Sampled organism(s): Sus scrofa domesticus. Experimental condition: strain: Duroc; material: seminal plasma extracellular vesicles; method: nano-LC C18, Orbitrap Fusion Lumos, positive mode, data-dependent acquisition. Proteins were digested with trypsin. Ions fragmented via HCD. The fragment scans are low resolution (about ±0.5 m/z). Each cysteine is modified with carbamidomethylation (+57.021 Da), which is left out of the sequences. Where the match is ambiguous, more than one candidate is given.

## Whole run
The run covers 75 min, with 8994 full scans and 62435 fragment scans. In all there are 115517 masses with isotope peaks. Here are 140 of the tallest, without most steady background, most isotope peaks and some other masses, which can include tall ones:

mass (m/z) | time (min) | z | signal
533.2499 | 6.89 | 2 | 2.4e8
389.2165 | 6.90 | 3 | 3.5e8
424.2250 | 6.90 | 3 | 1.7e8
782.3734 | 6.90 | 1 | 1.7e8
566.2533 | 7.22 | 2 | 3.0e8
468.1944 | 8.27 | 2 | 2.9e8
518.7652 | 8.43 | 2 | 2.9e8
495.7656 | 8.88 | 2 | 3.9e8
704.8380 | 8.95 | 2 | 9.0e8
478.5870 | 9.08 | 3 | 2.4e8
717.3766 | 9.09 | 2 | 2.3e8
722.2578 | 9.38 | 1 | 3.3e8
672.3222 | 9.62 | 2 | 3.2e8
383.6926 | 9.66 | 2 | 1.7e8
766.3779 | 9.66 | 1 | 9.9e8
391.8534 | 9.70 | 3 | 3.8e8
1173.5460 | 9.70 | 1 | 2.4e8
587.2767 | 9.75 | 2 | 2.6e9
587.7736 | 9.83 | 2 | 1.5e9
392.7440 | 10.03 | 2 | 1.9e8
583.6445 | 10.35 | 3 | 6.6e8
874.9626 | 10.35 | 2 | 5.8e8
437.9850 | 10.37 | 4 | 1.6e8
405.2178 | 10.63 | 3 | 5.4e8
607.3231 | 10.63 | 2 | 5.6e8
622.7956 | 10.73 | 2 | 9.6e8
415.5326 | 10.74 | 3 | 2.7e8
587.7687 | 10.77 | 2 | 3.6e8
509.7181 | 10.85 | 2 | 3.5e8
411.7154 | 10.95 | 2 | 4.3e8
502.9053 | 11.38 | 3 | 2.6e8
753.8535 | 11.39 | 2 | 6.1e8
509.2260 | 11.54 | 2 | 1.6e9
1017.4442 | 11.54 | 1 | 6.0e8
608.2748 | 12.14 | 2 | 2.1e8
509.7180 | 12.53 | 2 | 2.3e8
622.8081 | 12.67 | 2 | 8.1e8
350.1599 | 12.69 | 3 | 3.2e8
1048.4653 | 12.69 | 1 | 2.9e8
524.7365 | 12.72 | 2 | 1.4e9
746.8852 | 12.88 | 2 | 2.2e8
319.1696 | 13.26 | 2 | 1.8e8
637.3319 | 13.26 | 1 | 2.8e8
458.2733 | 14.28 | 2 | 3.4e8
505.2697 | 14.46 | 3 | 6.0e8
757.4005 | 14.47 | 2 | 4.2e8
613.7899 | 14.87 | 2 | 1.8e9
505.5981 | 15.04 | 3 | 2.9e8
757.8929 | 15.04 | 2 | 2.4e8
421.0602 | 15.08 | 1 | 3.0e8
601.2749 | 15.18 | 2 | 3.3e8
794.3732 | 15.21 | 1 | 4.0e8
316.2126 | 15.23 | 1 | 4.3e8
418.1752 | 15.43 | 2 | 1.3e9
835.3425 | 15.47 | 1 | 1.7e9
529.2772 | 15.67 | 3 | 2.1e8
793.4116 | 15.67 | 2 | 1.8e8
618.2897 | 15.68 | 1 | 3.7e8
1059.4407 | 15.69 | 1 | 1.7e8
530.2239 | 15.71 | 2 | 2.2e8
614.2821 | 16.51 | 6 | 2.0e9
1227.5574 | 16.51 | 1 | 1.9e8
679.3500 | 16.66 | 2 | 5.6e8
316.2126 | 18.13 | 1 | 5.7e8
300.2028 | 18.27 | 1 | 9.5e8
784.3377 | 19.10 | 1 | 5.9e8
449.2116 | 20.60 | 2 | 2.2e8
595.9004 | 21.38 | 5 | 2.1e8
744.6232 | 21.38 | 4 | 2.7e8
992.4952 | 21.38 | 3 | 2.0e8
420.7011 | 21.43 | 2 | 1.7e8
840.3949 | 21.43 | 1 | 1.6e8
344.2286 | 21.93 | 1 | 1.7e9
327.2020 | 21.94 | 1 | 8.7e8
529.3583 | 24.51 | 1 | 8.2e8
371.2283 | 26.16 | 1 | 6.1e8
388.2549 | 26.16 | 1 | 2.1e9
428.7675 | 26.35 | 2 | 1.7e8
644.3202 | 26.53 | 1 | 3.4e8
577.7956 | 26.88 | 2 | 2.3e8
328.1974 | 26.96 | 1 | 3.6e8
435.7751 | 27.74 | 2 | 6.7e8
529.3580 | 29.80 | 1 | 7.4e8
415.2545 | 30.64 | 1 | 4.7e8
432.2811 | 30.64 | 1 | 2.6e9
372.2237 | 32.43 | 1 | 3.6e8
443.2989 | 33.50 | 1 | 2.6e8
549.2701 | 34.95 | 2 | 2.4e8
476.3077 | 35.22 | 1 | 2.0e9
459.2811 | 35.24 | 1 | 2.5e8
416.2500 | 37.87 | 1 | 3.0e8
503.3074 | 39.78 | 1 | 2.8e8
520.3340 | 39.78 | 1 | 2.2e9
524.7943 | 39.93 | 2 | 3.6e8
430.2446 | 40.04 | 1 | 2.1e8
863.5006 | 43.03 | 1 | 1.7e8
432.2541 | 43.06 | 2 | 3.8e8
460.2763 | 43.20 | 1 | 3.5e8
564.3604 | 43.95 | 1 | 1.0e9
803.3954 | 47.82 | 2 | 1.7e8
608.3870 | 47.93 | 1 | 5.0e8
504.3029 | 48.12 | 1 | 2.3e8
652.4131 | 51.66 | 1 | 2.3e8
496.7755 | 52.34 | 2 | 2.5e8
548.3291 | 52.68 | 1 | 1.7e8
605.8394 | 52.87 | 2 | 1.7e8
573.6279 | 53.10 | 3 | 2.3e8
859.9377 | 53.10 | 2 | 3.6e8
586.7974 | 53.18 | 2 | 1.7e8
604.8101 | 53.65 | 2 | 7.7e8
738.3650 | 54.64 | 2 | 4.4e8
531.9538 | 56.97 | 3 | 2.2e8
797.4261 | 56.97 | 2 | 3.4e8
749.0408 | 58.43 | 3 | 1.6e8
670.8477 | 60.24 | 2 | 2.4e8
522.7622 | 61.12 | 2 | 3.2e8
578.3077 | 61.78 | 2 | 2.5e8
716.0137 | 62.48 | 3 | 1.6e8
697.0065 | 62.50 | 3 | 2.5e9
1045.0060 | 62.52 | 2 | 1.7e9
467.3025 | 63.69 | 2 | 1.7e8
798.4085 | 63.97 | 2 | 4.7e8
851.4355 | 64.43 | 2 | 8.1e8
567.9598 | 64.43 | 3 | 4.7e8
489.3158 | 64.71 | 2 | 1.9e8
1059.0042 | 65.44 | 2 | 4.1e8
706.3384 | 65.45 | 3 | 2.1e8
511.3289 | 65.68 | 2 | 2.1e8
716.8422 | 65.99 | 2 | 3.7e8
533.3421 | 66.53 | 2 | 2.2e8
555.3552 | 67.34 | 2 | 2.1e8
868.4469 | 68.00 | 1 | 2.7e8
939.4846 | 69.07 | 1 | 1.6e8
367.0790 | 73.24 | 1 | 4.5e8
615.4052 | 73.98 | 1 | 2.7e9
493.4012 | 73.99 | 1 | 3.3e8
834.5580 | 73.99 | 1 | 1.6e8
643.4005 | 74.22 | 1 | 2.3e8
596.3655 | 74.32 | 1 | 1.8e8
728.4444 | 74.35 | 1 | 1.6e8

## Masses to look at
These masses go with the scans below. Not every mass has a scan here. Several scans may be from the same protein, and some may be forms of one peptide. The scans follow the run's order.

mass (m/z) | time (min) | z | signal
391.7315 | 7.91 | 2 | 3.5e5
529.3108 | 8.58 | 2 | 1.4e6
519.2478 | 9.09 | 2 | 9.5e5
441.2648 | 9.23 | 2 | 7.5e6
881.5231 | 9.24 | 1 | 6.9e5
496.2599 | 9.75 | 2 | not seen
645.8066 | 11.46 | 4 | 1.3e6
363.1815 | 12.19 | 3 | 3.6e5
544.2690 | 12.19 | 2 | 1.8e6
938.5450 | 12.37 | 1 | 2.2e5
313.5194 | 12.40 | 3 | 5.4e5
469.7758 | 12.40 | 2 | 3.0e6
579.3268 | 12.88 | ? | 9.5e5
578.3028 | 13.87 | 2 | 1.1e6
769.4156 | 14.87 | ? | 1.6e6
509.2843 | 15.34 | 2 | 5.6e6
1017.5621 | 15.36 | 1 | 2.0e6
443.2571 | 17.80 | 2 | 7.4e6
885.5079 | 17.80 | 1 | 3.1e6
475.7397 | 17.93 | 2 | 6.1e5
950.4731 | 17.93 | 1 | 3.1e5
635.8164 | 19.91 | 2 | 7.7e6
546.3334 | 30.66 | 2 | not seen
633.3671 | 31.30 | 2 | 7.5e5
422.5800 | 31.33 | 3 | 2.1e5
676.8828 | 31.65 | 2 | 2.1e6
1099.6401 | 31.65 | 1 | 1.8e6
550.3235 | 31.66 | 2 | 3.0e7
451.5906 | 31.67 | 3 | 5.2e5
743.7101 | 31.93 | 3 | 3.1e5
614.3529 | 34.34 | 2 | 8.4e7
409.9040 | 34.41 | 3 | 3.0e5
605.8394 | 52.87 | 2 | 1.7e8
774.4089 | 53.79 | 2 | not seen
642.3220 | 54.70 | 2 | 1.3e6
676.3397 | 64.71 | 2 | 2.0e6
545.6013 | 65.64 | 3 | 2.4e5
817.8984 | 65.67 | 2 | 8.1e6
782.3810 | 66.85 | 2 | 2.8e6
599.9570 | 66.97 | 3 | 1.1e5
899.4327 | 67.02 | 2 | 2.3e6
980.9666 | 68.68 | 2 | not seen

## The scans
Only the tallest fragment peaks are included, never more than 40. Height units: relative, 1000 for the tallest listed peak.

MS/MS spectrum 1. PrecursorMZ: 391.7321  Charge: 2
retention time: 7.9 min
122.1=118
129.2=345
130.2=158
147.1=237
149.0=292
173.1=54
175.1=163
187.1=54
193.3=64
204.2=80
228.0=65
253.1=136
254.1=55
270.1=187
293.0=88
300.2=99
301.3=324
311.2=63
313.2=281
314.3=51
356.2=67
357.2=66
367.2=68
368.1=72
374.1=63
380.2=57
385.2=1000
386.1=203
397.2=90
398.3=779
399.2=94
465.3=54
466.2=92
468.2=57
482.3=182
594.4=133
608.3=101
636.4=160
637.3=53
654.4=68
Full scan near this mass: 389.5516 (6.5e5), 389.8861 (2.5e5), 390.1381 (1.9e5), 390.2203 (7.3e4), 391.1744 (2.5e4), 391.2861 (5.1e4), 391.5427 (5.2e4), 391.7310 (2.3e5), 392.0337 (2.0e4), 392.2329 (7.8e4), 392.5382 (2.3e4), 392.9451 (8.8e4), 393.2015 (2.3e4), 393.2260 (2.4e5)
Top hit: LRDPPGK, near certain, 99%
Identified fragments: 129.2 = y1-H2O | 147.1 = y1 | 187.1 = y2-NH3 | 204.2 = y2 | 253.1 = b2-NH3 | 270.1 = b2 | 301.3 = y3 | 367.2 = b3-H2O | 368.1 = b3-NH3 | 380.2 = y4-H2O | 385.2 = b3 | 386.1 = b3 M+1 | 398.3 = y4 | 399.2 = y4 M+1 | 465.3 = b4-NH3 | 482.3 = b4 | 636.4 = b6 | 637.3 = b6 M+1

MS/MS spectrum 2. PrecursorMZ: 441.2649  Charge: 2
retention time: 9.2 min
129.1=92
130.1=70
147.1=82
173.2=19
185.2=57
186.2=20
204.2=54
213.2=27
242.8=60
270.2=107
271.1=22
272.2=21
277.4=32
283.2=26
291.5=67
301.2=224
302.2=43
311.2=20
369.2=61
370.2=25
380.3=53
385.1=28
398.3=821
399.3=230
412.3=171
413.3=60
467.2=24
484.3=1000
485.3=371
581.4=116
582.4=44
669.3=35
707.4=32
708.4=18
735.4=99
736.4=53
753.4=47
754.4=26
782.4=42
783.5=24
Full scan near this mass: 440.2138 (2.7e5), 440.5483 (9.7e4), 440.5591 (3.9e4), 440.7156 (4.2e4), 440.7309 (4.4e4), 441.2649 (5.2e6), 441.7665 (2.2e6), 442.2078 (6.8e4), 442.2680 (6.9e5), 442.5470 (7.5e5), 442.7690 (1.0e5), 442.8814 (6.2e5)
Relative to scan 1, this peptide measures about 99.07 Da heavier. Recurring here: scan 1's y1, y2, y3 and y4. Moved by the same mass: that scan's b2 to 369.2 (b3 here), b3 to 484.3 (b4 here), b4 to 581.4 (b5 here), b6 to 735.4 (b7 here).
Top hit: VLRDPPGK, near certain, 99%
Identified fragments: 129.1 = y1-H2O | 147.1 = y1 | 185.2 = a2 | 204.2 = y2 | 213.2 = b2 | 283.2 = y3-H2O | 301.2 = y3 | 369.2 = b3 | 380.3 = y4-H2O | 398.3 = y4 | 399.3 = y4 M+1 | 467.2 = b4-NH3 | 484.3 = b4 | 485.3 = b4 M+1 | 581.4 = b5 | 582.4 = b5 M+1 | 669.3 = y6 | 735.4 = b7 | 736.4 = b7 M+1 | 782.4 = y7 | 783.5 = y7 M+1

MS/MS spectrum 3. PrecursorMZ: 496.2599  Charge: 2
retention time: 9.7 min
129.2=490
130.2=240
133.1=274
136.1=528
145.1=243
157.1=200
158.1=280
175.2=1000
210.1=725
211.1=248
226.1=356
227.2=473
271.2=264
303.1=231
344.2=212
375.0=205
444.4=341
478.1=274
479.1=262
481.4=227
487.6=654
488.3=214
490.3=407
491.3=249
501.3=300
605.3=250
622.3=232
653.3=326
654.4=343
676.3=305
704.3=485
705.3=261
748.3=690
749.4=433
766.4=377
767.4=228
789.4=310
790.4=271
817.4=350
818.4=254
Top hit: SRSCGGVLR, near certain, 99%
Identified fragments: 157.1 = y1-H2O | 158.1 = y1-NH3 | 175.2 = y1 | 226.1 = b2-H2O | 227.2 = b2-NH3 | 271.2 = y2-NH3 | 303.1 = a3 or b6^2+ | 375.0 = y7^2+ | 444.4 = y4 | 487.6 = prec-H2O^2+ | 501.3 = y5 | 605.3 = b6 | 704.3 = b7 | 705.3 = b7 M+1 | 748.3 = y7 | 749.4 = y7 M+1 | 817.4 = b8

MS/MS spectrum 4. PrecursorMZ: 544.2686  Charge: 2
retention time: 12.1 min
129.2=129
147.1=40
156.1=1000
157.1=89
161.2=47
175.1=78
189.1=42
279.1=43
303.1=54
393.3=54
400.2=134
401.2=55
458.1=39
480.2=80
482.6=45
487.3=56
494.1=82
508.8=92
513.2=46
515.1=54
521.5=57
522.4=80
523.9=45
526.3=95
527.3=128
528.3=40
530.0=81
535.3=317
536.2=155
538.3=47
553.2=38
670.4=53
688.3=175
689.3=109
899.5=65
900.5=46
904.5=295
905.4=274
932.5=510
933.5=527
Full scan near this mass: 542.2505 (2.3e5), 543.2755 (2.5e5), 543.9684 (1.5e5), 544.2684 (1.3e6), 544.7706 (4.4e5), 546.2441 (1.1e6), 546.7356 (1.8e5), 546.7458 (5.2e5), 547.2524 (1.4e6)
Top hit: TSGQRASPFH, near certain, 99%
Identified fragments: 156.1 = y1 | 161.2 = a2 | 189.1 = b2 | 303.1 = y2 | 400.2 = y3 | 487.3 = y4 | 494.1 = y9^2+ | 513.2 = b5-NH3 | 535.3 = prec-H2O^2+ | 670.4 = b7-H2O | 688.3 = b7 | 899.5 = y8 | 900.5 = y8 M+1 | 904.5 = a9 | 932.5 = b9

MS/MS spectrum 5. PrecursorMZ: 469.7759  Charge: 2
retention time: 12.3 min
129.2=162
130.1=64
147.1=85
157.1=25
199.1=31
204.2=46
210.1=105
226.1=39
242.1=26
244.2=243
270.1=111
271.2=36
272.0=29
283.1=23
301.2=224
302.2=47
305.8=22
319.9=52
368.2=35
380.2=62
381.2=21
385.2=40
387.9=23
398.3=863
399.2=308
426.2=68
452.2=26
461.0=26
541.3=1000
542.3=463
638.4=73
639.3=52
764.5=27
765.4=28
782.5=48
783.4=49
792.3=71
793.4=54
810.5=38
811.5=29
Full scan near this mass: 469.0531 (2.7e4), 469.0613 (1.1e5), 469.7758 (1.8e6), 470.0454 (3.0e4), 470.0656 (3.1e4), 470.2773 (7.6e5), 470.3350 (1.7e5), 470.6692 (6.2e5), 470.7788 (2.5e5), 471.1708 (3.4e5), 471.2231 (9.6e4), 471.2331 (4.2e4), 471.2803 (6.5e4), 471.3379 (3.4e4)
Compared with scan 2, the neutral mass is about 57.02 Da heavier. Recurring here: scan 2's y1, y2, y3, y4 and y7. Shifted by that mass: that scan's b2 to 270.1 (b3 here), b3 to 426.2 (b4 here), b4 to 541.3 (b5 here), b5 to 638.4 (b6 here), b7 to 792.3 (b8 here).
Top hit: GVLRDPPGK, near certain, 99%
Identified fragments: 129.2 = a2 or y1-H2O | 147.1 = y1 | 157.1 = b2 | 204.2 = y2 | 270.1 = b3 | 283.1 = y3-H2O | 301.2 = y3 | 380.2 = y4-H2O | 398.3 = y4 | 399.2 = y4 M+1 | 426.2 = b4 | 541.3 = b5 | 542.3 = b5 M+1 | 638.4 = b6 | 765.4 = y7-NH3 | 782.5 = y7 | 792.3 = b8

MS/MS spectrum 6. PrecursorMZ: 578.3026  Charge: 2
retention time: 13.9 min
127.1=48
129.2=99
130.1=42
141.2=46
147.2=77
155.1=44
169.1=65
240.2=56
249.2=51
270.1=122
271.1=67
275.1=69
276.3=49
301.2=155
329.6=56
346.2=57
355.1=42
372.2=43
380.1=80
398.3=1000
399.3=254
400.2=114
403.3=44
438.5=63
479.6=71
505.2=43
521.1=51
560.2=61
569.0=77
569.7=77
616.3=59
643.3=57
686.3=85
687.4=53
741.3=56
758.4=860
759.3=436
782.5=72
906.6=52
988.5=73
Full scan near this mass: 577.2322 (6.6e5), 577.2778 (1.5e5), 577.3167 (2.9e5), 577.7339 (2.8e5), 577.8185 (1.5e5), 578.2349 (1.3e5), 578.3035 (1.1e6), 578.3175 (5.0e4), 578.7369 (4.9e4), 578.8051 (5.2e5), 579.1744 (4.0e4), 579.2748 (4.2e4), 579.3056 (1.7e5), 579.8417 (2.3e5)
Relative to scan 5, the neutral mass is about 217.05 Da heavier. The peaks in common include that scan's y1, y3, y4 and y7. Moved by the same mass: that scan's b4 to 643.3 (b6 here), b5 to 758.4 (b7 here).
Top hit: CGGVLRDPPGK, near certain, 99%
Identified fragments: 129.2 = y1-H2O | 147.2 = y1 | 275.1 = b3 | 301.2 = y3 | 346.2 = a4 | 398.3 = y4 | 399.3 = y4 M+1 | 643.3 = b6 | 741.3 = b7-NH3 | 758.4 = b7 | 759.3 = b7 M+1 | 782.5 = y7

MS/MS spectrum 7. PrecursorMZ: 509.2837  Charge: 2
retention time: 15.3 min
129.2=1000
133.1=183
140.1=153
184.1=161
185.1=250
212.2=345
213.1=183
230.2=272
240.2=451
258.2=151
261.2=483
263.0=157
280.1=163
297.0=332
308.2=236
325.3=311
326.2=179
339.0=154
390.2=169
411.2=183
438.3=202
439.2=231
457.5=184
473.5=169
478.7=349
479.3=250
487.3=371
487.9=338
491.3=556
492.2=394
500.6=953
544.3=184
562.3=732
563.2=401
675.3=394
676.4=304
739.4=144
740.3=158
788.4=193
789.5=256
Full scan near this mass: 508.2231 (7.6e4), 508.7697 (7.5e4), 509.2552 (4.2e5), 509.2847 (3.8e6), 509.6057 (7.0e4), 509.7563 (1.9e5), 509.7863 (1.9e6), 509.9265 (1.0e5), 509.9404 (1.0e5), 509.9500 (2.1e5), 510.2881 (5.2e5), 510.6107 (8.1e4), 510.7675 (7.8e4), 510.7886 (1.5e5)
Top hit: QTIIATEKN, near certain, 99%
Identified fragments: 133.1 = y1 | 212.2 = b2-H2O | 230.2 = b2 | 261.2 = y2 | 325.3 = b3-H2O | 390.2 = y3 | 438.3 = b4-H2O | 439.2 = b4-NH3 | 491.3 = y4 | 500.6 = prec-H2O^2+ | 544.3 = y5-H2O | 562.3 = y5 | 675.3 = y6 | 739.4 = b7-H2O | 740.3 = b7-NH3 | 788.4 = y7

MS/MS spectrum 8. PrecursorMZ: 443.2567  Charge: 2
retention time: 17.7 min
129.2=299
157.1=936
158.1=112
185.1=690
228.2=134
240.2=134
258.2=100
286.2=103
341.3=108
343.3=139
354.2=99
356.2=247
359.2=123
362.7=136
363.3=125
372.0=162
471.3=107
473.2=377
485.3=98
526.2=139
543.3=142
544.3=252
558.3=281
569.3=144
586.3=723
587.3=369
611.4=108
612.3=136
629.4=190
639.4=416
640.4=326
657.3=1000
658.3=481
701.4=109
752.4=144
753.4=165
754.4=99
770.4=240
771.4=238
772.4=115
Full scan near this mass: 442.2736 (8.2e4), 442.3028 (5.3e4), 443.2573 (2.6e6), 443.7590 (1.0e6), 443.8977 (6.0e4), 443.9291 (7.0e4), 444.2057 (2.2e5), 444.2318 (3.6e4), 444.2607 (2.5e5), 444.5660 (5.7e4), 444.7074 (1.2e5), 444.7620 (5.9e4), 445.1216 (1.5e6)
Top hit: IATEKNIP, near certain, 99%
Identified fragments: 157.1 = a2 | 185.1 = b2 | 258.2 = a3 | 286.2 = b3 | 343.3 = y3 | 471.3 = y4 | 526.2 = b5-NH3 | 543.3 = b5 | 639.4 = b6-H2O | 657.3 = b6 | 658.3 = b6 M+1 | 701.4 = y6 | 752.4 = b7-H2O | 753.4 = b7-NH3 | 754.4 = b7-NH3 M+1 | 770.4 = b7 | 772.4 = y7

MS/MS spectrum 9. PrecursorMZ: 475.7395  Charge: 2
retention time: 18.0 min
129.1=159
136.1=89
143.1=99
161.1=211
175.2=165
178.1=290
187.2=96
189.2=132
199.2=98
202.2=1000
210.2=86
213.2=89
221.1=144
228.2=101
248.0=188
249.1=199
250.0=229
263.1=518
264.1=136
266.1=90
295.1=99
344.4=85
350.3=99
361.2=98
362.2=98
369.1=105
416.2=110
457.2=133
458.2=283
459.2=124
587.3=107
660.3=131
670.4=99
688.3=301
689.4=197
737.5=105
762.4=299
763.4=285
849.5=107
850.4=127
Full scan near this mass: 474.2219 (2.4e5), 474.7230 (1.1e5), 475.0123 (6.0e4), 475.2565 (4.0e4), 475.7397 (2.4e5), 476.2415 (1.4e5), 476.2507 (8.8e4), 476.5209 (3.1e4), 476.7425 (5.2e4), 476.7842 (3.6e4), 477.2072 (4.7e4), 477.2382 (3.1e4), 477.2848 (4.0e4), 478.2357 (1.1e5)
Against scan 4, the neutral mass is about 137.06 Da lighter. The peaks in common include scan 4's b2 and b7. Shifted by that mass: that scan's y3 to 263.1 (y2 here), y4 to 350.3 (y3 here), y8 to 762.4 (y7 here).
Top hit: TSGQRASPF, near certain, 99%
Identified fragments: 161.1 = a2 | 189.2 = b2 | 228.2 = b3-H2O | 263.1 = y2 | 350.3 = y3 | 660.3 = a7 | 670.4 = b7-H2O | 688.3 = b7 | 762.4 = y7 | 849.5 = y8

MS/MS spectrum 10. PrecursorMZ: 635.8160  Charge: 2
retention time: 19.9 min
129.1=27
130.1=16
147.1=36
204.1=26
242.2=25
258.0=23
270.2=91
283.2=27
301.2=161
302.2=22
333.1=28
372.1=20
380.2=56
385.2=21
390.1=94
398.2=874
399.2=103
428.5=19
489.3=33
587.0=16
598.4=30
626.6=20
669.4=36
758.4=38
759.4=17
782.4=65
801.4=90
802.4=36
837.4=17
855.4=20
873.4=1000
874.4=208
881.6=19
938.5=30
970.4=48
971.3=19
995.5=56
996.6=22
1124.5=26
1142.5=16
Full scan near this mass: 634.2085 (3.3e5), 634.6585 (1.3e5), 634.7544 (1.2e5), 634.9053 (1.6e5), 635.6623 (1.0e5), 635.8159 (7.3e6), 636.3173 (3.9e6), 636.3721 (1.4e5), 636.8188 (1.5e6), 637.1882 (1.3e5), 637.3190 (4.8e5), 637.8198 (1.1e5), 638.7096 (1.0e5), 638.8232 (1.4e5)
Compared with scan 6, the neutral mass is about 115.03 Da heavier. The peaks in common include scan 6's y1, y3, y4 and y7. Moved by the same mass: that scan's b3 to 390.1 (b4 here), b6 to 758.4 (b7 here), b7 to 873.4 (b8 here).
Top hit: [+27.9949]-SCGGVLRDPPGK, very likely, 85%
Identified fragments: 129.1 = y1-H2O | 147.1 = y1 | 204.1 = y2 | 258.0 = b2-H2O | 283.2 = y3-H2O | 301.2 = y3 | 333.1 = b3 | 372.1 = b4-H2O | 380.2 = y4-H2O | 390.1 = b4 | 398.2 = y4 | 399.2 = y4 M+1 | 489.3 = b5 | 669.4 = y6 | 758.4 = b7 | 759.4 = b7 M+1 | 782.4 = y7 | 855.4 = b8-H2O | 873.4 = b8 | 874.4 = b8 M+1 | 881.6 = y8 | 938.5 = y9 | 970.4 = b9 | 971.3 = b9 M+1 | 995.5 = y10 | 996.6 = y10 M+1 | 1124.5 = b11

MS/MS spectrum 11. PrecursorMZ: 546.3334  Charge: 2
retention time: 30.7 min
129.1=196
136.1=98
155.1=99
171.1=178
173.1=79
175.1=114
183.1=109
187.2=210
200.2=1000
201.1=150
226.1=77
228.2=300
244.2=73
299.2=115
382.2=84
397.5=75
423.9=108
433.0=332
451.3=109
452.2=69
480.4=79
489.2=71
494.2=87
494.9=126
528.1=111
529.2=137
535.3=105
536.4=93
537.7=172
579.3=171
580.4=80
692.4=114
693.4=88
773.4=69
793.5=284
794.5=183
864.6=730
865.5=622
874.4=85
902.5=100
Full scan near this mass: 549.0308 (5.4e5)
Top hit: NIATIKYLR, near certain, 99%
Identified fragments: 136.1 = immonium Y | 175.1 = y1 | 200.2 = a2 | 228.2 = b2 | 299.2 = b3 | 382.2 = b4-H2O | 397.5 = y6^2+ | 423.9 = y7-H2O^2+ | 433.0 = y7^2+ | 451.3 = y3 | 480.4 = y8-H2O^2+ | 489.2 = y8^2+ | 579.3 = y4 | 580.4 = y4 M+1 | 692.4 = y5 | 793.5 = y6 | 794.5 = y6 M+1 | 864.6 = y7

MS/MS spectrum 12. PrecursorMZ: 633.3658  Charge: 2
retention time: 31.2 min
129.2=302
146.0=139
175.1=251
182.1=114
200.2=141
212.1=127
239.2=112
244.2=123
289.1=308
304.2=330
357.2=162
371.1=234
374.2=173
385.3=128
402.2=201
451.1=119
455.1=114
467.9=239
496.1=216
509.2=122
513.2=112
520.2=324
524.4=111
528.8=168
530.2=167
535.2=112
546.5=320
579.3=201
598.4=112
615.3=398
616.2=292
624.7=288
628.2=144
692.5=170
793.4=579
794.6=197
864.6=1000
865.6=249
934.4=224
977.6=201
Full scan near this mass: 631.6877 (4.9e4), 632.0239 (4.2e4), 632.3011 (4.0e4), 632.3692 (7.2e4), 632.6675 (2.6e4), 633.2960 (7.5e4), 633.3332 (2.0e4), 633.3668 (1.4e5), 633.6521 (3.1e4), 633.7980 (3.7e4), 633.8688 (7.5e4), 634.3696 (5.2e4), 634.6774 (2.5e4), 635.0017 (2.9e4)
Compared with scan 11, this peptide measures about 174.06 Da heavier. Recurring here: that scan's y3, y4, y5, y6 and y7. Shifted by that mass: scan 11's b2 to 402.2 (b4 here).
Top hit: SSNIATIKYLR, near certain, 99%
Identified fragments: 175.1 = b2 or y1 | 289.1 = b3 | 374.2 = a4 | 385.3 = b4-NH3 | 402.2 = b4 | 451.1 = y3 | 546.5 = y9^2+ or b10^2+ | 579.3 = y4 | 692.5 = y5 | 793.4 = y6 | 794.6 = y6 M+1 | 864.6 = y7 | 865.6 = y7 M+1 | 977.6 = y8

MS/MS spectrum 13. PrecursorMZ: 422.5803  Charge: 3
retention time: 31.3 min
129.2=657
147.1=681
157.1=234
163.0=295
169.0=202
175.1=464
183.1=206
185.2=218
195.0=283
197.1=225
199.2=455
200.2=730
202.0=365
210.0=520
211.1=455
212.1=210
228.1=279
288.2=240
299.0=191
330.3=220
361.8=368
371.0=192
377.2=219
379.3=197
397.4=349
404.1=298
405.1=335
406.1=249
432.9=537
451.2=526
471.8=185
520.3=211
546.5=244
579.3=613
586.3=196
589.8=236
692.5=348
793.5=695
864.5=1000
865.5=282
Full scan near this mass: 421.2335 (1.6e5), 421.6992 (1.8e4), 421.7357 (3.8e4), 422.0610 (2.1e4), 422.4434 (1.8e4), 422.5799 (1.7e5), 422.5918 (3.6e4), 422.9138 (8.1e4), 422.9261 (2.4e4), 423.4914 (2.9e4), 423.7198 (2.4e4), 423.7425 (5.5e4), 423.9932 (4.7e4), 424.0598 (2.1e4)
The same neutral mass as scan 12, at another charge and at about the same time. Shared peaks include scan 12's y3, y4, y5, y6 and y7.
Top hit: SSNIATIKYLR, near certain, 99%
Identified fragments: 147.1 = a2 | 157.1 = y1-H2O or b2-H2O | 175.1 = y1 or b2 | 228.1 = b5-H2O^2+ | 288.2 = y2 | 397.4 = y6^2+ | 432.9 = y7^2+ | 451.2 = y3 | 546.5 = y9^2+ or b10^2+ | 579.3 = y4 | 589.8 = y10^2+ | 692.5 = y5 | 793.5 = y6 | 864.5 = y7 | 865.5 = y7 M+1

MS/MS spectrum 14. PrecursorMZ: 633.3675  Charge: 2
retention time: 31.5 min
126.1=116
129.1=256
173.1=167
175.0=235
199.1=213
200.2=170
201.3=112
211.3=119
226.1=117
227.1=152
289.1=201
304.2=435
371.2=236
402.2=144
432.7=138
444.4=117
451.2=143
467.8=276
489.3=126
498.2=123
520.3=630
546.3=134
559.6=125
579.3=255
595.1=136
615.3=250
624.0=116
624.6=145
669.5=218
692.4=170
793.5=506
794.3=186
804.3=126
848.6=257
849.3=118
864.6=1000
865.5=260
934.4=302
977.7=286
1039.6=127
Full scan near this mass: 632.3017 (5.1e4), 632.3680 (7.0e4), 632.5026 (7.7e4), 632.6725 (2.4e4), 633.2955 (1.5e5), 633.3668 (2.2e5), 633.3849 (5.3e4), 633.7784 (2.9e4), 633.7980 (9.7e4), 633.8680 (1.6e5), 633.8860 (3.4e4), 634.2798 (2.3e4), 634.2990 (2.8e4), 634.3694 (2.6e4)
The same neutral mass as scan 13, at another charge and at about the same time. Recurring here: scan 13's y3, y4, y5, y6, y7 and y7^2+.
Top hit: SSNIATIKYLR, near certain, 99%
Identified fragments: 175.0 = b2 or y1 | 289.1 = b3 | 402.2 = b4 | 432.7 = y7^2+ | 451.2 = y3 | 489.3 = y8^2+ | 579.3 = y4 | 692.4 = y5 | 793.5 = y6 | 794.3 = y6 M+1 | 864.6 = y7 | 865.5 = y7 M+1 | 977.7 = y8

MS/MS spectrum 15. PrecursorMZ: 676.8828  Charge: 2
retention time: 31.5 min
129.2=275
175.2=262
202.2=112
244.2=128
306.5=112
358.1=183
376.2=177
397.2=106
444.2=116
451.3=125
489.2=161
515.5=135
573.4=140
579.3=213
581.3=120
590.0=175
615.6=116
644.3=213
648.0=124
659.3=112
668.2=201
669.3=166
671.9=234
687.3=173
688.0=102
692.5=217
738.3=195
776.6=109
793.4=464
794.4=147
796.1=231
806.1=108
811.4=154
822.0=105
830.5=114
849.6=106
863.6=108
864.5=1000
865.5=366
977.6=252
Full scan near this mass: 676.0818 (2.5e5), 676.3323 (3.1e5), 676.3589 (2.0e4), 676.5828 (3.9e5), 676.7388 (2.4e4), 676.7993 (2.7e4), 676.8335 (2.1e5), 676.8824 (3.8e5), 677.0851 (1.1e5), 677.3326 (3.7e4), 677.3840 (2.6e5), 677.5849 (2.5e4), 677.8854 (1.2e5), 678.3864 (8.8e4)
Relative to scan 14, the neutral mass is about 87.03 Da heavier. The peaks in common include scan 14's y3, y4, y5, y6, y7 and y8. Shifted by that mass: that scan's b3 to 376.2 (b4 here), b4 to 489.2 (b5 here).
Top hit: SSSNIATIKYLR, near certain, 99%
Identified fragments: 175.2 = y1 or b2 | 358.1 = b4-H2O | 376.2 = b4 | 397.2 = y6^2+ | 451.3 = y3 | 489.2 = b5 | 579.3 = y4 | 590.0 = y10^2+ or b11^2+ | 644.3 = b7-NH3 | 692.5 = y5 | 793.4 = y6 | 794.4 = y6 M+1 | 864.5 = y7 | 865.5 = y7 M+1 | 977.6 = y8

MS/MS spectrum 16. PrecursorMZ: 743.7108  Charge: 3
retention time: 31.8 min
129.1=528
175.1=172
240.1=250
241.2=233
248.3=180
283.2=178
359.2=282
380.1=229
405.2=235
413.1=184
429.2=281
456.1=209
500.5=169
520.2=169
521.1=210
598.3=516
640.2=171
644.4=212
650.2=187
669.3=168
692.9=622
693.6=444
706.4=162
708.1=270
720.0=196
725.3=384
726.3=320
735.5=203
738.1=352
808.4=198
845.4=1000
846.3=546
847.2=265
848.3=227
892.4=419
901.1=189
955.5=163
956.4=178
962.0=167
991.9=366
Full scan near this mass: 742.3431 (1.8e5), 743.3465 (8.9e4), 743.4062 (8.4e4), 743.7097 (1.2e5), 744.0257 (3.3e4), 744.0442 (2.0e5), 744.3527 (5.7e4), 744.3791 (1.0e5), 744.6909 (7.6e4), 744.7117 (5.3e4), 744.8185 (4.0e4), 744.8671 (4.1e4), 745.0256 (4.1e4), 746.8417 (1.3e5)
Top hit: SCGGVLRDPPGKIFNSDGPQK, very likely, 90%
Identified fragments: 129.1 = y1-H2O | 429.2 = y4 | 520.2 = b10^2+ | 644.4 = y12^2+ | 669.3 = b13^2+ | 692.9 = y13^2+ | 845.4 = b8 | 846.3 = b8 M+1 | 892.4 = y8 | 901.1 = b17^2+ | 991.9 = y19^2+

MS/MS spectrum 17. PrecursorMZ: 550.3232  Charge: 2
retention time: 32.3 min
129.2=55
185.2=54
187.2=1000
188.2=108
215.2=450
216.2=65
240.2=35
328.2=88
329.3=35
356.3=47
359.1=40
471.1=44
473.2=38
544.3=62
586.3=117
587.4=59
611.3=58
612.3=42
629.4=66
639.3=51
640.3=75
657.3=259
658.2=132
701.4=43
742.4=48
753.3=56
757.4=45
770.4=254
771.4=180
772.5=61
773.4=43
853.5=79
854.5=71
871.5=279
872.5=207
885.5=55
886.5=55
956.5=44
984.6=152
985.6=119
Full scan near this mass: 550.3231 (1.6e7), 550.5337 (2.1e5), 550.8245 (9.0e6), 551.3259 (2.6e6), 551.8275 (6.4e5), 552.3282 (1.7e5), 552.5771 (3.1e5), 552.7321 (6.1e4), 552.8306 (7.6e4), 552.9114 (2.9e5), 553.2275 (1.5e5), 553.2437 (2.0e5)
Compared with scan 8, this peptide measures about 214.13 Da heavier. The peaks in common include scan 8's y6. Shifted by that mass: scan 8's b5 to 757.4 (b7 here), b6 to 871.5 (b8 here), b7 to 984.6 (b9 here).
Top hit: TIIATEKNIP, near certain, 99%
Identified fragments: 187.2 = a2 | 215.2 = b2 | 328.2 = b3 | 611.3 = b6-H2O | 629.4 = b6 | 701.4 = y6 | 757.4 = b7 | 853.5 = b8-H2O | 871.5 = b8 | 885.5 = y8 | 984.6 = b9 | 985.6 = b9 M+1

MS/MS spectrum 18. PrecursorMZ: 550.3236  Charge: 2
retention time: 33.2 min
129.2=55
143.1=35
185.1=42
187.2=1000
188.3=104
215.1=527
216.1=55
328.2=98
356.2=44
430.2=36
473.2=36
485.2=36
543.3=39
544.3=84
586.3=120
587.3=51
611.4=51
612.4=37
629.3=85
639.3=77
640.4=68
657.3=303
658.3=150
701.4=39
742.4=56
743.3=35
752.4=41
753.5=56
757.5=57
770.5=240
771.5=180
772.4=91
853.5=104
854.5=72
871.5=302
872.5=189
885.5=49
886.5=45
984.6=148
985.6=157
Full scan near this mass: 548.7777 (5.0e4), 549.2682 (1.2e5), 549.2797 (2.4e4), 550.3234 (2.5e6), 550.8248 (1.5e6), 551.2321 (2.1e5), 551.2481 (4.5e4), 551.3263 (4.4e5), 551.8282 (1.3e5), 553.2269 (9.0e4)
The same precursor as scan 17. Shared peaks include that scan's b2, b3, b6, b7, b8, b9, y6 and y8.
Top hit: TIIATEKNIP, near certain, 99%
Identified fragments: 187.2 = a2 | 215.1 = b2 | 328.2 = b3 | 611.4 = b6-H2O | 629.3 = b6 | 701.4 = y6 | 757.5 = b7 | 772.4 = y7 | 853.5 = b8-H2O | 871.5 = b8 | 872.5 = b8 M+1 | 885.5 = y8 | 984.6 = b9

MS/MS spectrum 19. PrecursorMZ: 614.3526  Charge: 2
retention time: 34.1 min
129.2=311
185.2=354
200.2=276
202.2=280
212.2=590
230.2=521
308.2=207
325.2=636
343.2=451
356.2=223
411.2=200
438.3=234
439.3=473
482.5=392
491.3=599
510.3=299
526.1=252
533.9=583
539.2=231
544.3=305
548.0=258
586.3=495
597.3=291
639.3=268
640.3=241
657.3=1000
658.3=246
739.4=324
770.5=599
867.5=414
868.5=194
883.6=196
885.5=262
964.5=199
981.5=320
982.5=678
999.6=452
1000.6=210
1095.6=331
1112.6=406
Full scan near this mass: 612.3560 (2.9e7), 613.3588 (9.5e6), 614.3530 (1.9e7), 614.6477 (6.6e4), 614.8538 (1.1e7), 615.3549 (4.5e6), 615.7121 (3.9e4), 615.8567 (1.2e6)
Top hit: QTIIATEKNIP, near certain, 99%
Identified fragments: 202.2 = a2 | 212.2 = b2-H2O | 230.2 = b2 | 325.2 = b3-H2O or y3-H2O | 343.2 = y3 or b3 | 438.3 = b4-H2O | 439.3 = b4-NH3 | 510.3 = b5-NH3 | 739.4 = b7-H2O | 867.5 = b8-H2O | 885.5 = y8 or b8 | 981.5 = b9-H2O or y9-NH3 | 982.5 = b9-NH3 | 999.6 = b9 | 1000.6 = b9 M+1 | 1112.6 = b10

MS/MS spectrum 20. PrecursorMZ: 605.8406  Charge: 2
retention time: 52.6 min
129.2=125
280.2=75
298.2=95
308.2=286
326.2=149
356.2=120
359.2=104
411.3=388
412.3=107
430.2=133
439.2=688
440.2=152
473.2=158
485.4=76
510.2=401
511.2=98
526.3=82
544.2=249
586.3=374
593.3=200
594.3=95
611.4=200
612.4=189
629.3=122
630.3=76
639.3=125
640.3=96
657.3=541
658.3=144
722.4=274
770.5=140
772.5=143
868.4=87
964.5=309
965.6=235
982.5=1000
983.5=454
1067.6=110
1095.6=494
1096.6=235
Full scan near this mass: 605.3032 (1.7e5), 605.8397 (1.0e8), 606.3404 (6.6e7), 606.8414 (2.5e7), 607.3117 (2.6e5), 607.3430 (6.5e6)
Relative to scan 18, this peptide measures about 111.03 Da heavier. Shared peaks include that scan's y7. Shifted by that mass: scan 18's b2 to 326.2 (b3 here), b3 to 439.2 (b4 here), b7 to 868.4 (b8 here), b8 to 982.5 (b9 here), b9 to 1095.6 (b10 here).
Top hit: [-17.0265]-QTIIATEKNIP, near certain, 99%
Identified fragments: 298.2 = a3 | 308.2 = b3-H2O | 326.2 = b3 | 411.3 = a4 | 439.2 = b4 | 440.2 = b4 M+1 | 510.2 = b5 | 511.2 = b5 M+1 | 593.3 = b6-H2O | 611.4 = b6 | 722.4 = b7-H2O | 772.5 = y7 | 868.4 = b8 | 964.5 = b9-H2O | 965.6 = b9-H2O M+1 | 982.5 = b9 | 983.5 = b9 M+1 | 1067.6 = a10 | 1095.6 = b10 | 1096.6 = b10 M+1

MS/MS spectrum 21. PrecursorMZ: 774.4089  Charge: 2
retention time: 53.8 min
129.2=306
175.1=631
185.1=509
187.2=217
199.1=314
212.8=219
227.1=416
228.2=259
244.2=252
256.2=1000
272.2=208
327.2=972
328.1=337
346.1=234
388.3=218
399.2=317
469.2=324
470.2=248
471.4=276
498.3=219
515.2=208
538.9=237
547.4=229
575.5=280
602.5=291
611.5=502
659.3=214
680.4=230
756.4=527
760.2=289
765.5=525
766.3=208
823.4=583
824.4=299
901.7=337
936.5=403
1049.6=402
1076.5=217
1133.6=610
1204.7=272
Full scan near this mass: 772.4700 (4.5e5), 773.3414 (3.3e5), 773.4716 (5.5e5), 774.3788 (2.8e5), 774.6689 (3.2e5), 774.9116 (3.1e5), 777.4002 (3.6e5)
Top hit: [+42.0106]-AAAAAGPATAQRFFR, near certain, 99%
Identified fragments: 175.1 = y1 | 185.1 = b2 | 256.2 = b3 | 327.2 = b4 | 469.2 = y3 | 547.4 = y9^2+ | 602.5 = y11-H2O^2+ | 611.5 = y11^2+ | 765.5 = prec-H2O^2+ | 824.4 = y6 | 1076.5 = y9-NH3 | 1204.7 = y11-NH3

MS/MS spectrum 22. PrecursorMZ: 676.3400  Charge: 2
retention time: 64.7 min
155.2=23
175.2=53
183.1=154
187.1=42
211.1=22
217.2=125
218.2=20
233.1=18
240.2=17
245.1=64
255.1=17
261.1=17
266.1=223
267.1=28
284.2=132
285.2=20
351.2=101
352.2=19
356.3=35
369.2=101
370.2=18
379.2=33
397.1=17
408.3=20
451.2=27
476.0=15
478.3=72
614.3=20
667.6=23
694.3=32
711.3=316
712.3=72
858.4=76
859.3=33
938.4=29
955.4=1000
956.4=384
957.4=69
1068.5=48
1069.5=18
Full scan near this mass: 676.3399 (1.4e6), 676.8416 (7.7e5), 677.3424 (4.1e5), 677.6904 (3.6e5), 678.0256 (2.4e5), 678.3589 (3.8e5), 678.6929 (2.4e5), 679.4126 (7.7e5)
Top hit: EGPLPFPYFER, near certain, 99%
Identified fragments: 175.2 = y1 | 187.1 = b2 | 266.1 = b3-H2O | 284.2 = b3 | 356.3 = y5^2+ | 369.2 = a4 | 379.2 = b4-H2O | 451.2 = y3 | 478.3 = y7^2+ | 614.3 = y4 | 694.3 = y5-NH3 | 711.3 = y5 | 712.3 = y5 M+1 | 858.4 = y6 | 859.3 = y6 M+1 | 938.4 = y7-NH3 | 955.4 = y7 | 956.4 = y7 M+1 | 1068.5 = y8 | 1069.5 = y8 M+1

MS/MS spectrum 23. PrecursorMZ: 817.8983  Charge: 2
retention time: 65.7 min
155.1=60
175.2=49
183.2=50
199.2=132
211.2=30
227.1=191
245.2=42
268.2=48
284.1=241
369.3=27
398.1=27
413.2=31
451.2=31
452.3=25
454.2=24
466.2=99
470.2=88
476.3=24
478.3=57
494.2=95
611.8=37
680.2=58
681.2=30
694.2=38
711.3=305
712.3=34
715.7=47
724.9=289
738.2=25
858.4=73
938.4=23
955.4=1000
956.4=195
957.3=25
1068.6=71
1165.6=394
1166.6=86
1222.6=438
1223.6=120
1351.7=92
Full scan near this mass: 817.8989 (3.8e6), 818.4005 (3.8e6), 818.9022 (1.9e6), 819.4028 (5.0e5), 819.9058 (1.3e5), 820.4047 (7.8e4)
Compared with scan 22, this peptide measures about 283.12 Da heavier. Shared peaks include scan 22's y1, y3, y5, y6, y7, y7^2+ and y8. Shifted by that mass: that scan's b2 to 470.2 (b5 here).
Top hit: ADPEGPLPFPYFER, near certain, 99%
Identified fragments: 175.2 = y1 | 284.1 = b3 | 413.2 = b4 | 451.2 = y3 | 470.2 = b5 | 478.3 = y7^2+ | 611.8 = y10^2+ | 680.2 = b7 | 681.2 = b7 M+1 | 711.3 = y5 | 712.3 = y5 M+1 | 724.9 = y12^2+ | 858.4 = y6 | 938.4 = y7-NH3 | 955.4 = y7 | 956.4 = y7 M+1 | 1068.6 = y8 | 1165.6 = y9 | 1166.6 = y9 M+1 | 1222.6 = y10 | 1223.6 = y10 M+1 | 1351.7 = y11

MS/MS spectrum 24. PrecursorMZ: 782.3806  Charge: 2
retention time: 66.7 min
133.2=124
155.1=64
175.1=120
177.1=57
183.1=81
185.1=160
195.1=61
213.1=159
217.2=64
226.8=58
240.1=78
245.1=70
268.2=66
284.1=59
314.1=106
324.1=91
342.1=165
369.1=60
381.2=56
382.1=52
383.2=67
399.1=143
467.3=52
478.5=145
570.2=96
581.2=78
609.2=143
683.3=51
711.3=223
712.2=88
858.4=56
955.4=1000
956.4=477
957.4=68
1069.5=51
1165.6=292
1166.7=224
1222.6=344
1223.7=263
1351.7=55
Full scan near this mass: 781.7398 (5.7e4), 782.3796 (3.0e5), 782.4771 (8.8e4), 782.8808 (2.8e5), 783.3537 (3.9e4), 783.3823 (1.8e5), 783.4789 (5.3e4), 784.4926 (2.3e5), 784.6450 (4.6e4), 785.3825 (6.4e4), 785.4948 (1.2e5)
Relative to scan 23, this peptide measures about 71.04 Da lighter. Shared peaks include that scan's y1, y5, y6, y7, y7^2+, y9, y10 and y11. Moved by the same mass: that scan's b3 to 213.1 (b2 here), b4 to 342.1 (b3 here), b5 to 399.1 (b4 here), b7 to 609.2 (b6 here).
Top hit: DPEGPLPFPYFER, near certain, 99%
Identified fragments: 175.1 = y1 | 185.1 = a2 | 195.1 = b2-H2O | 213.1 = b2 | 314.1 = a3 | 324.1 = b3-H2O | 342.1 = b3 | 381.2 = b4-H2O | 399.1 = b4 | 478.5 = y7^2+ | 609.2 = b6 | 711.3 = y5 | 712.2 = y5 M+1 | 858.4 = y6 | 955.4 = y7 | 956.4 = y7 M+1 | 1165.6 = y9 | 1166.7 = y9 M+1 | 1222.6 = y10 | 1223.7 = y10 M+1 | 1351.7 = y11

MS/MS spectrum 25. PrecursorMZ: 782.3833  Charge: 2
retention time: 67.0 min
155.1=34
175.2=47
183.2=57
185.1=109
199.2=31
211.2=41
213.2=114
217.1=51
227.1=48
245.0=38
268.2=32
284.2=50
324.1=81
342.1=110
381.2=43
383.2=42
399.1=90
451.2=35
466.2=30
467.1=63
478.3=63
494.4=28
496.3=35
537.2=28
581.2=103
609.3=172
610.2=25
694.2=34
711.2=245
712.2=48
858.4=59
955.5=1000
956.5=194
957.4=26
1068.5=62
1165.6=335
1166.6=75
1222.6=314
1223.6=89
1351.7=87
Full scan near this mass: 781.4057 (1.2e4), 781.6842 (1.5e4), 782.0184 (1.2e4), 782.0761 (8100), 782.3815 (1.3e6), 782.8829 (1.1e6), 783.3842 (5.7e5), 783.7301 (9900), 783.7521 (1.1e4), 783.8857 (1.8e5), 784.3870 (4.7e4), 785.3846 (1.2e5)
The same precursor as scan 24 and at about the same time. Recurring here: scan 24's b6, y1, y5, y6, y7, y9, y10 and y11.
Top hit: DPEGPLPFPYFER, near certain, 99%
Identified fragments: 175.2 = y1 | 185.1 = a2 | 213.2 = b2 | 324.1 = b3-H2O | 342.1 = b3 | 381.2 = b4-H2O | 399.1 = b4 | 451.2 = y3 | 496.3 = b5 | 581.2 = a6 | 609.3 = b6 | 610.2 = b6 M+1 | 711.2 = y5 | 712.2 = y5 M+1 | 858.4 = y6 | 955.5 = y7 | 956.5 = y7 M+1 | 1068.5 = y8 | 1165.6 = y9 | 1166.6 = y9 M+1 | 1222.6 = y10 | 1223.6 = y10 M+1 | 1351.7 = y11

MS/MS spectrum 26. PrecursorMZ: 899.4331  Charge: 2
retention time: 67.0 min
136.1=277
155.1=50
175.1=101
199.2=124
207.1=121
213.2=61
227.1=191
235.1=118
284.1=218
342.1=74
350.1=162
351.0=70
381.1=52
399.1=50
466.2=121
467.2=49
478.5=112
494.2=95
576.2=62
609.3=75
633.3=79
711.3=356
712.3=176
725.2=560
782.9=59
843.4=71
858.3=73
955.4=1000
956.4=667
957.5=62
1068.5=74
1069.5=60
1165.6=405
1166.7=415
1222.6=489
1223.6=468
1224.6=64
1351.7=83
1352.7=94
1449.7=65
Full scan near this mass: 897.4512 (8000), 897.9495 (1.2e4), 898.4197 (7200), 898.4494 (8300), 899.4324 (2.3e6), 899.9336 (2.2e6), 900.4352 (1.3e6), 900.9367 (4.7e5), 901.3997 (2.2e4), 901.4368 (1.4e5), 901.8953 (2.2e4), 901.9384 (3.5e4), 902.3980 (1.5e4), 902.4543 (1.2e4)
Relative to scan 23, the neutral mass is about 163.07 Da heavier. Recurring here: that scan's y6, y7, y7^2+, y8, y9, y10, y11 and y12^2+. Shifted by that mass: scan 23's b4 to 576.2 (b5 here), b5 to 633.3 (b6 here), b7 to 843.4 (b8 here).
Top hit: YADPEGPLPFPYFER, near certain, 99%
Identified fragments: 175.1 = y1 | 207.1 = a2 | 235.1 = b2 | 350.1 = b3 | 478.5 = y7^2+ | 576.2 = b5 | 633.3 = b6 | 711.3 = y5 | 725.2 = y12^2+ | 782.9 = y13^2+ | 843.4 = b8 | 858.3 = y6 | 955.4 = y7 | 956.4 = y7 M+1 | 1068.5 = y8 | 1165.6 = y9 | 1222.6 = y10 | 1223.6 = y10 M+1 | 1351.7 = y11

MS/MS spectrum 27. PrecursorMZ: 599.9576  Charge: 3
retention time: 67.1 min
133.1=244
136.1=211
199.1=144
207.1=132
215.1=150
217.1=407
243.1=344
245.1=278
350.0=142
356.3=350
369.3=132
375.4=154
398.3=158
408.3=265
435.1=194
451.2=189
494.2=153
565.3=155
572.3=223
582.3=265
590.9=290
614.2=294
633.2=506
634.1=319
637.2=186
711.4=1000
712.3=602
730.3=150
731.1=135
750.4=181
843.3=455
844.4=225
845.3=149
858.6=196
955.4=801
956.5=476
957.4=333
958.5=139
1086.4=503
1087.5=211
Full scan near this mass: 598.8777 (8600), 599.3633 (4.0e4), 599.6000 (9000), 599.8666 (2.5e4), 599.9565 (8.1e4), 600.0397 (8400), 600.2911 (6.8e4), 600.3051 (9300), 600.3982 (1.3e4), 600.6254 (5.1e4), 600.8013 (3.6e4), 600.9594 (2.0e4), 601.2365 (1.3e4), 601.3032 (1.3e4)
Same neutral mass as scan 26, at another charge and at about the same time. Shared peaks include scan 26's b3, b6, b8, y5 and y7.
Top hit: YADPEGPLPFPYFER, near certain, 99%
Identified fragments: 136.1 = immonium Y | 207.1 = a2 | 217.1 = b2-H2O | 350.0 = b3 | 356.3 = y5^2+ | 451.2 = y3 | 614.2 = y4 | 633.2 = b6 | 711.4 = y5 | 712.3 = y5 M+1 | 730.3 = b7 | 843.3 = b8 | 844.4 = b8 M+1 | 955.4 = y7 | 956.5 = y7 M+1

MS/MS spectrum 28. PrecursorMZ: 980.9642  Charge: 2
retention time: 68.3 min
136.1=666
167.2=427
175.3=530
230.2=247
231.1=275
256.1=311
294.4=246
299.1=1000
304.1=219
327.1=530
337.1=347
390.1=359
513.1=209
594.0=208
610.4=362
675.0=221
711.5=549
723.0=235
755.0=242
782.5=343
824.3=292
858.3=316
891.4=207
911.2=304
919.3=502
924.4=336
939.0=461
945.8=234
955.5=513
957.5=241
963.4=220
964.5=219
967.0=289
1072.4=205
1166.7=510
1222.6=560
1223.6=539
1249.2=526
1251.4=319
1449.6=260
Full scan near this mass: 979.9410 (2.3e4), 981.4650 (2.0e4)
Relative to scan 26, the neutral mass is about 163.06 Da heavier. Recurring here: that scan's y1, y5, y6, y7, y10 and y13^2+. Moved by the same mass: scan 26's b3 to 513.1 (b4 here).
Top hit: YYADPEGPLPFPYFER, near certain, 99%
Identified fragments: 175.3 = y1 | 299.1 = a2 | 304.1 = y2 | 327.1 = b2 | 513.1 = b4 | 610.4 = b5 | 711.5 = y5 | 782.5 = y13^2+ | 858.3 = y6 | 955.5 = y7 | 1222.6 = y10 | 1223.6 = y10 M+1

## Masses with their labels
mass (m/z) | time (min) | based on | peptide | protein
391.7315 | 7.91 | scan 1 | LRDPPGK | Carbohydrate-binding protein AWN (P26776)
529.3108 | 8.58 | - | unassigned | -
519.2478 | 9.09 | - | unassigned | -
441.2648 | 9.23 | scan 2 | VLRDPPGK | Carbohydrate-binding protein AWN (P26776)
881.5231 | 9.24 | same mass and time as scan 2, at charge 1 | VLRDPPGK | Carbohydrate-binding protein AWN (P26776)
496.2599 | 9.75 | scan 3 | SRSCGGVLR | Carbohydrate-binding protein AWN (P26776)
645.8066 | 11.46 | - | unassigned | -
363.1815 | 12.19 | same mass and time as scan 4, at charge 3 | TSGQRASPFH | Carbohydrate-binding protein AWN (P26776)
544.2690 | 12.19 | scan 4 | TSGQRASPFH | Carbohydrate-binding protein AWN (P26776)
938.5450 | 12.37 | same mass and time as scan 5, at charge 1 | GVLRDPPGK | Carbohydrate-binding protein AWN (P26776)
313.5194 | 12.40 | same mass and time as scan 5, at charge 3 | GVLRDPPGK | Carbohydrate-binding protein AWN (P26776)
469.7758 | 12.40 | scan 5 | GVLRDPPGK | Carbohydrate-binding protein AWN (P26776)
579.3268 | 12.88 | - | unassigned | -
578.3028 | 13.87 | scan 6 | CGGVLRDPPGK | Carbohydrate-binding protein AWN (P26776)
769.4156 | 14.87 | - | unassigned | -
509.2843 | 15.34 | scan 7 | QTIIATEKN | Carbohydrate-binding protein AWN (P26776)
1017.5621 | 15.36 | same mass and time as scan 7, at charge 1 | QTIIATEKN | Carbohydrate-binding protein AWN (P26776)
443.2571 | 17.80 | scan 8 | IATEKNIP | Carbohydrate-binding protein AWN (P26776)
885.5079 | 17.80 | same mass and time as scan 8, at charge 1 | IATEKNIP | Carbohydrate-binding protein AWN (P26776)
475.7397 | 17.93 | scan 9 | TSGQRASPF | Carbohydrate-binding protein AWN (P26776)
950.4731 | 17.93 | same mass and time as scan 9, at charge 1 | TSGQRASPF | Carbohydrate-binding protein AWN (P26776)
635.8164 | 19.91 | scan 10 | [+27.9949]-SCGGVLRDPPGK | Carbohydrate-binding protein AWN (P26776)
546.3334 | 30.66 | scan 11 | NIATIKYLR | Carbohydrate-binding protein AWN (P26776)
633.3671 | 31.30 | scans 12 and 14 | SSNIATIKYLR | Carbohydrate-binding protein AWN (P26776)
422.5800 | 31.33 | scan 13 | SSNIATIKYLR | Carbohydrate-binding protein AWN (P26776)
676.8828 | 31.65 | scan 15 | SSSNIATIKYLR | Carbohydrate-binding protein AWN (P26776)
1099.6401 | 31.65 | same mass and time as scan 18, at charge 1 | TIIATEKNIP | Carbohydrate-binding protein AWN (P26776)
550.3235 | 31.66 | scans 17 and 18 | TIIATEKNIP | Carbohydrate-binding protein AWN (P26776)
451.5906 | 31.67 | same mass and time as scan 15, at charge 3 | SSSNIATIKYLR | Carbohydrate-binding protein AWN (P26776)
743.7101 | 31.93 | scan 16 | SCGGVLRDPPGKIFNSDGPQK | Carbohydrate-binding protein AWN (P26776)
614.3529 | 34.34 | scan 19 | QTIIATEKNIP | Carbohydrate-binding protein AWN (P26776)
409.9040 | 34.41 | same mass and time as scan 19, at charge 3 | QTIIATEKNIP | Carbohydrate-binding protein AWN (P26776)
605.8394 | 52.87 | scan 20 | [-17.0265]-QTIIATEKNIP | Carbohydrate-binding protein AWN (P26776)
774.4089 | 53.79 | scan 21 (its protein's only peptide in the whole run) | [+42.0106]-AAAAAGPATAQRFFR | SUGT1 (rests on one peptide)
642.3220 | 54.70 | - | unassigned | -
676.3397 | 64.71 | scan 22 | EGPLPFPYFER | a variant or close relative of Carbohydrate-binding protein AWN (P26776)
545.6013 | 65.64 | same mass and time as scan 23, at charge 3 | ADPEGPLPFPYFER | a variant or close relative of Carbohydrate-binding protein AWN (P26776)
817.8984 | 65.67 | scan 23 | ADPEGPLPFPYFER | a variant or close relative of Carbohydrate-binding protein AWN (P26776)
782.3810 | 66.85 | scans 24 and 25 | DPEGPLPFPYFER | a variant or close relative of Carbohydrate-binding protein AWN (P26776)
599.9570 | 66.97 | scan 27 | YADPEGPLPFPYFER | a variant or close relative of Carbohydrate-binding protein AWN (P26776)
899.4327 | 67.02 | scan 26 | YADPEGPLPFPYFER | a variant or close relative of Carbohydrate-binding protein AWN (P26776)
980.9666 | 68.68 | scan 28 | YYADPEGPLPFPYFER | a variant or close relative of Carbohydrate-binding protein AWN (P26776)

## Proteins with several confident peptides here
- Scans 1, 2, 3, 4, 5, 6, 7, 8, 9, 10, 11, 12, 13, 14, 15, 16, 17, 18, 19, 20, 22, 23, 24, 25, 26, 27 and 28: 21 peptides of Carbohydrate-binding protein AWN (P26776) or of its close relatives.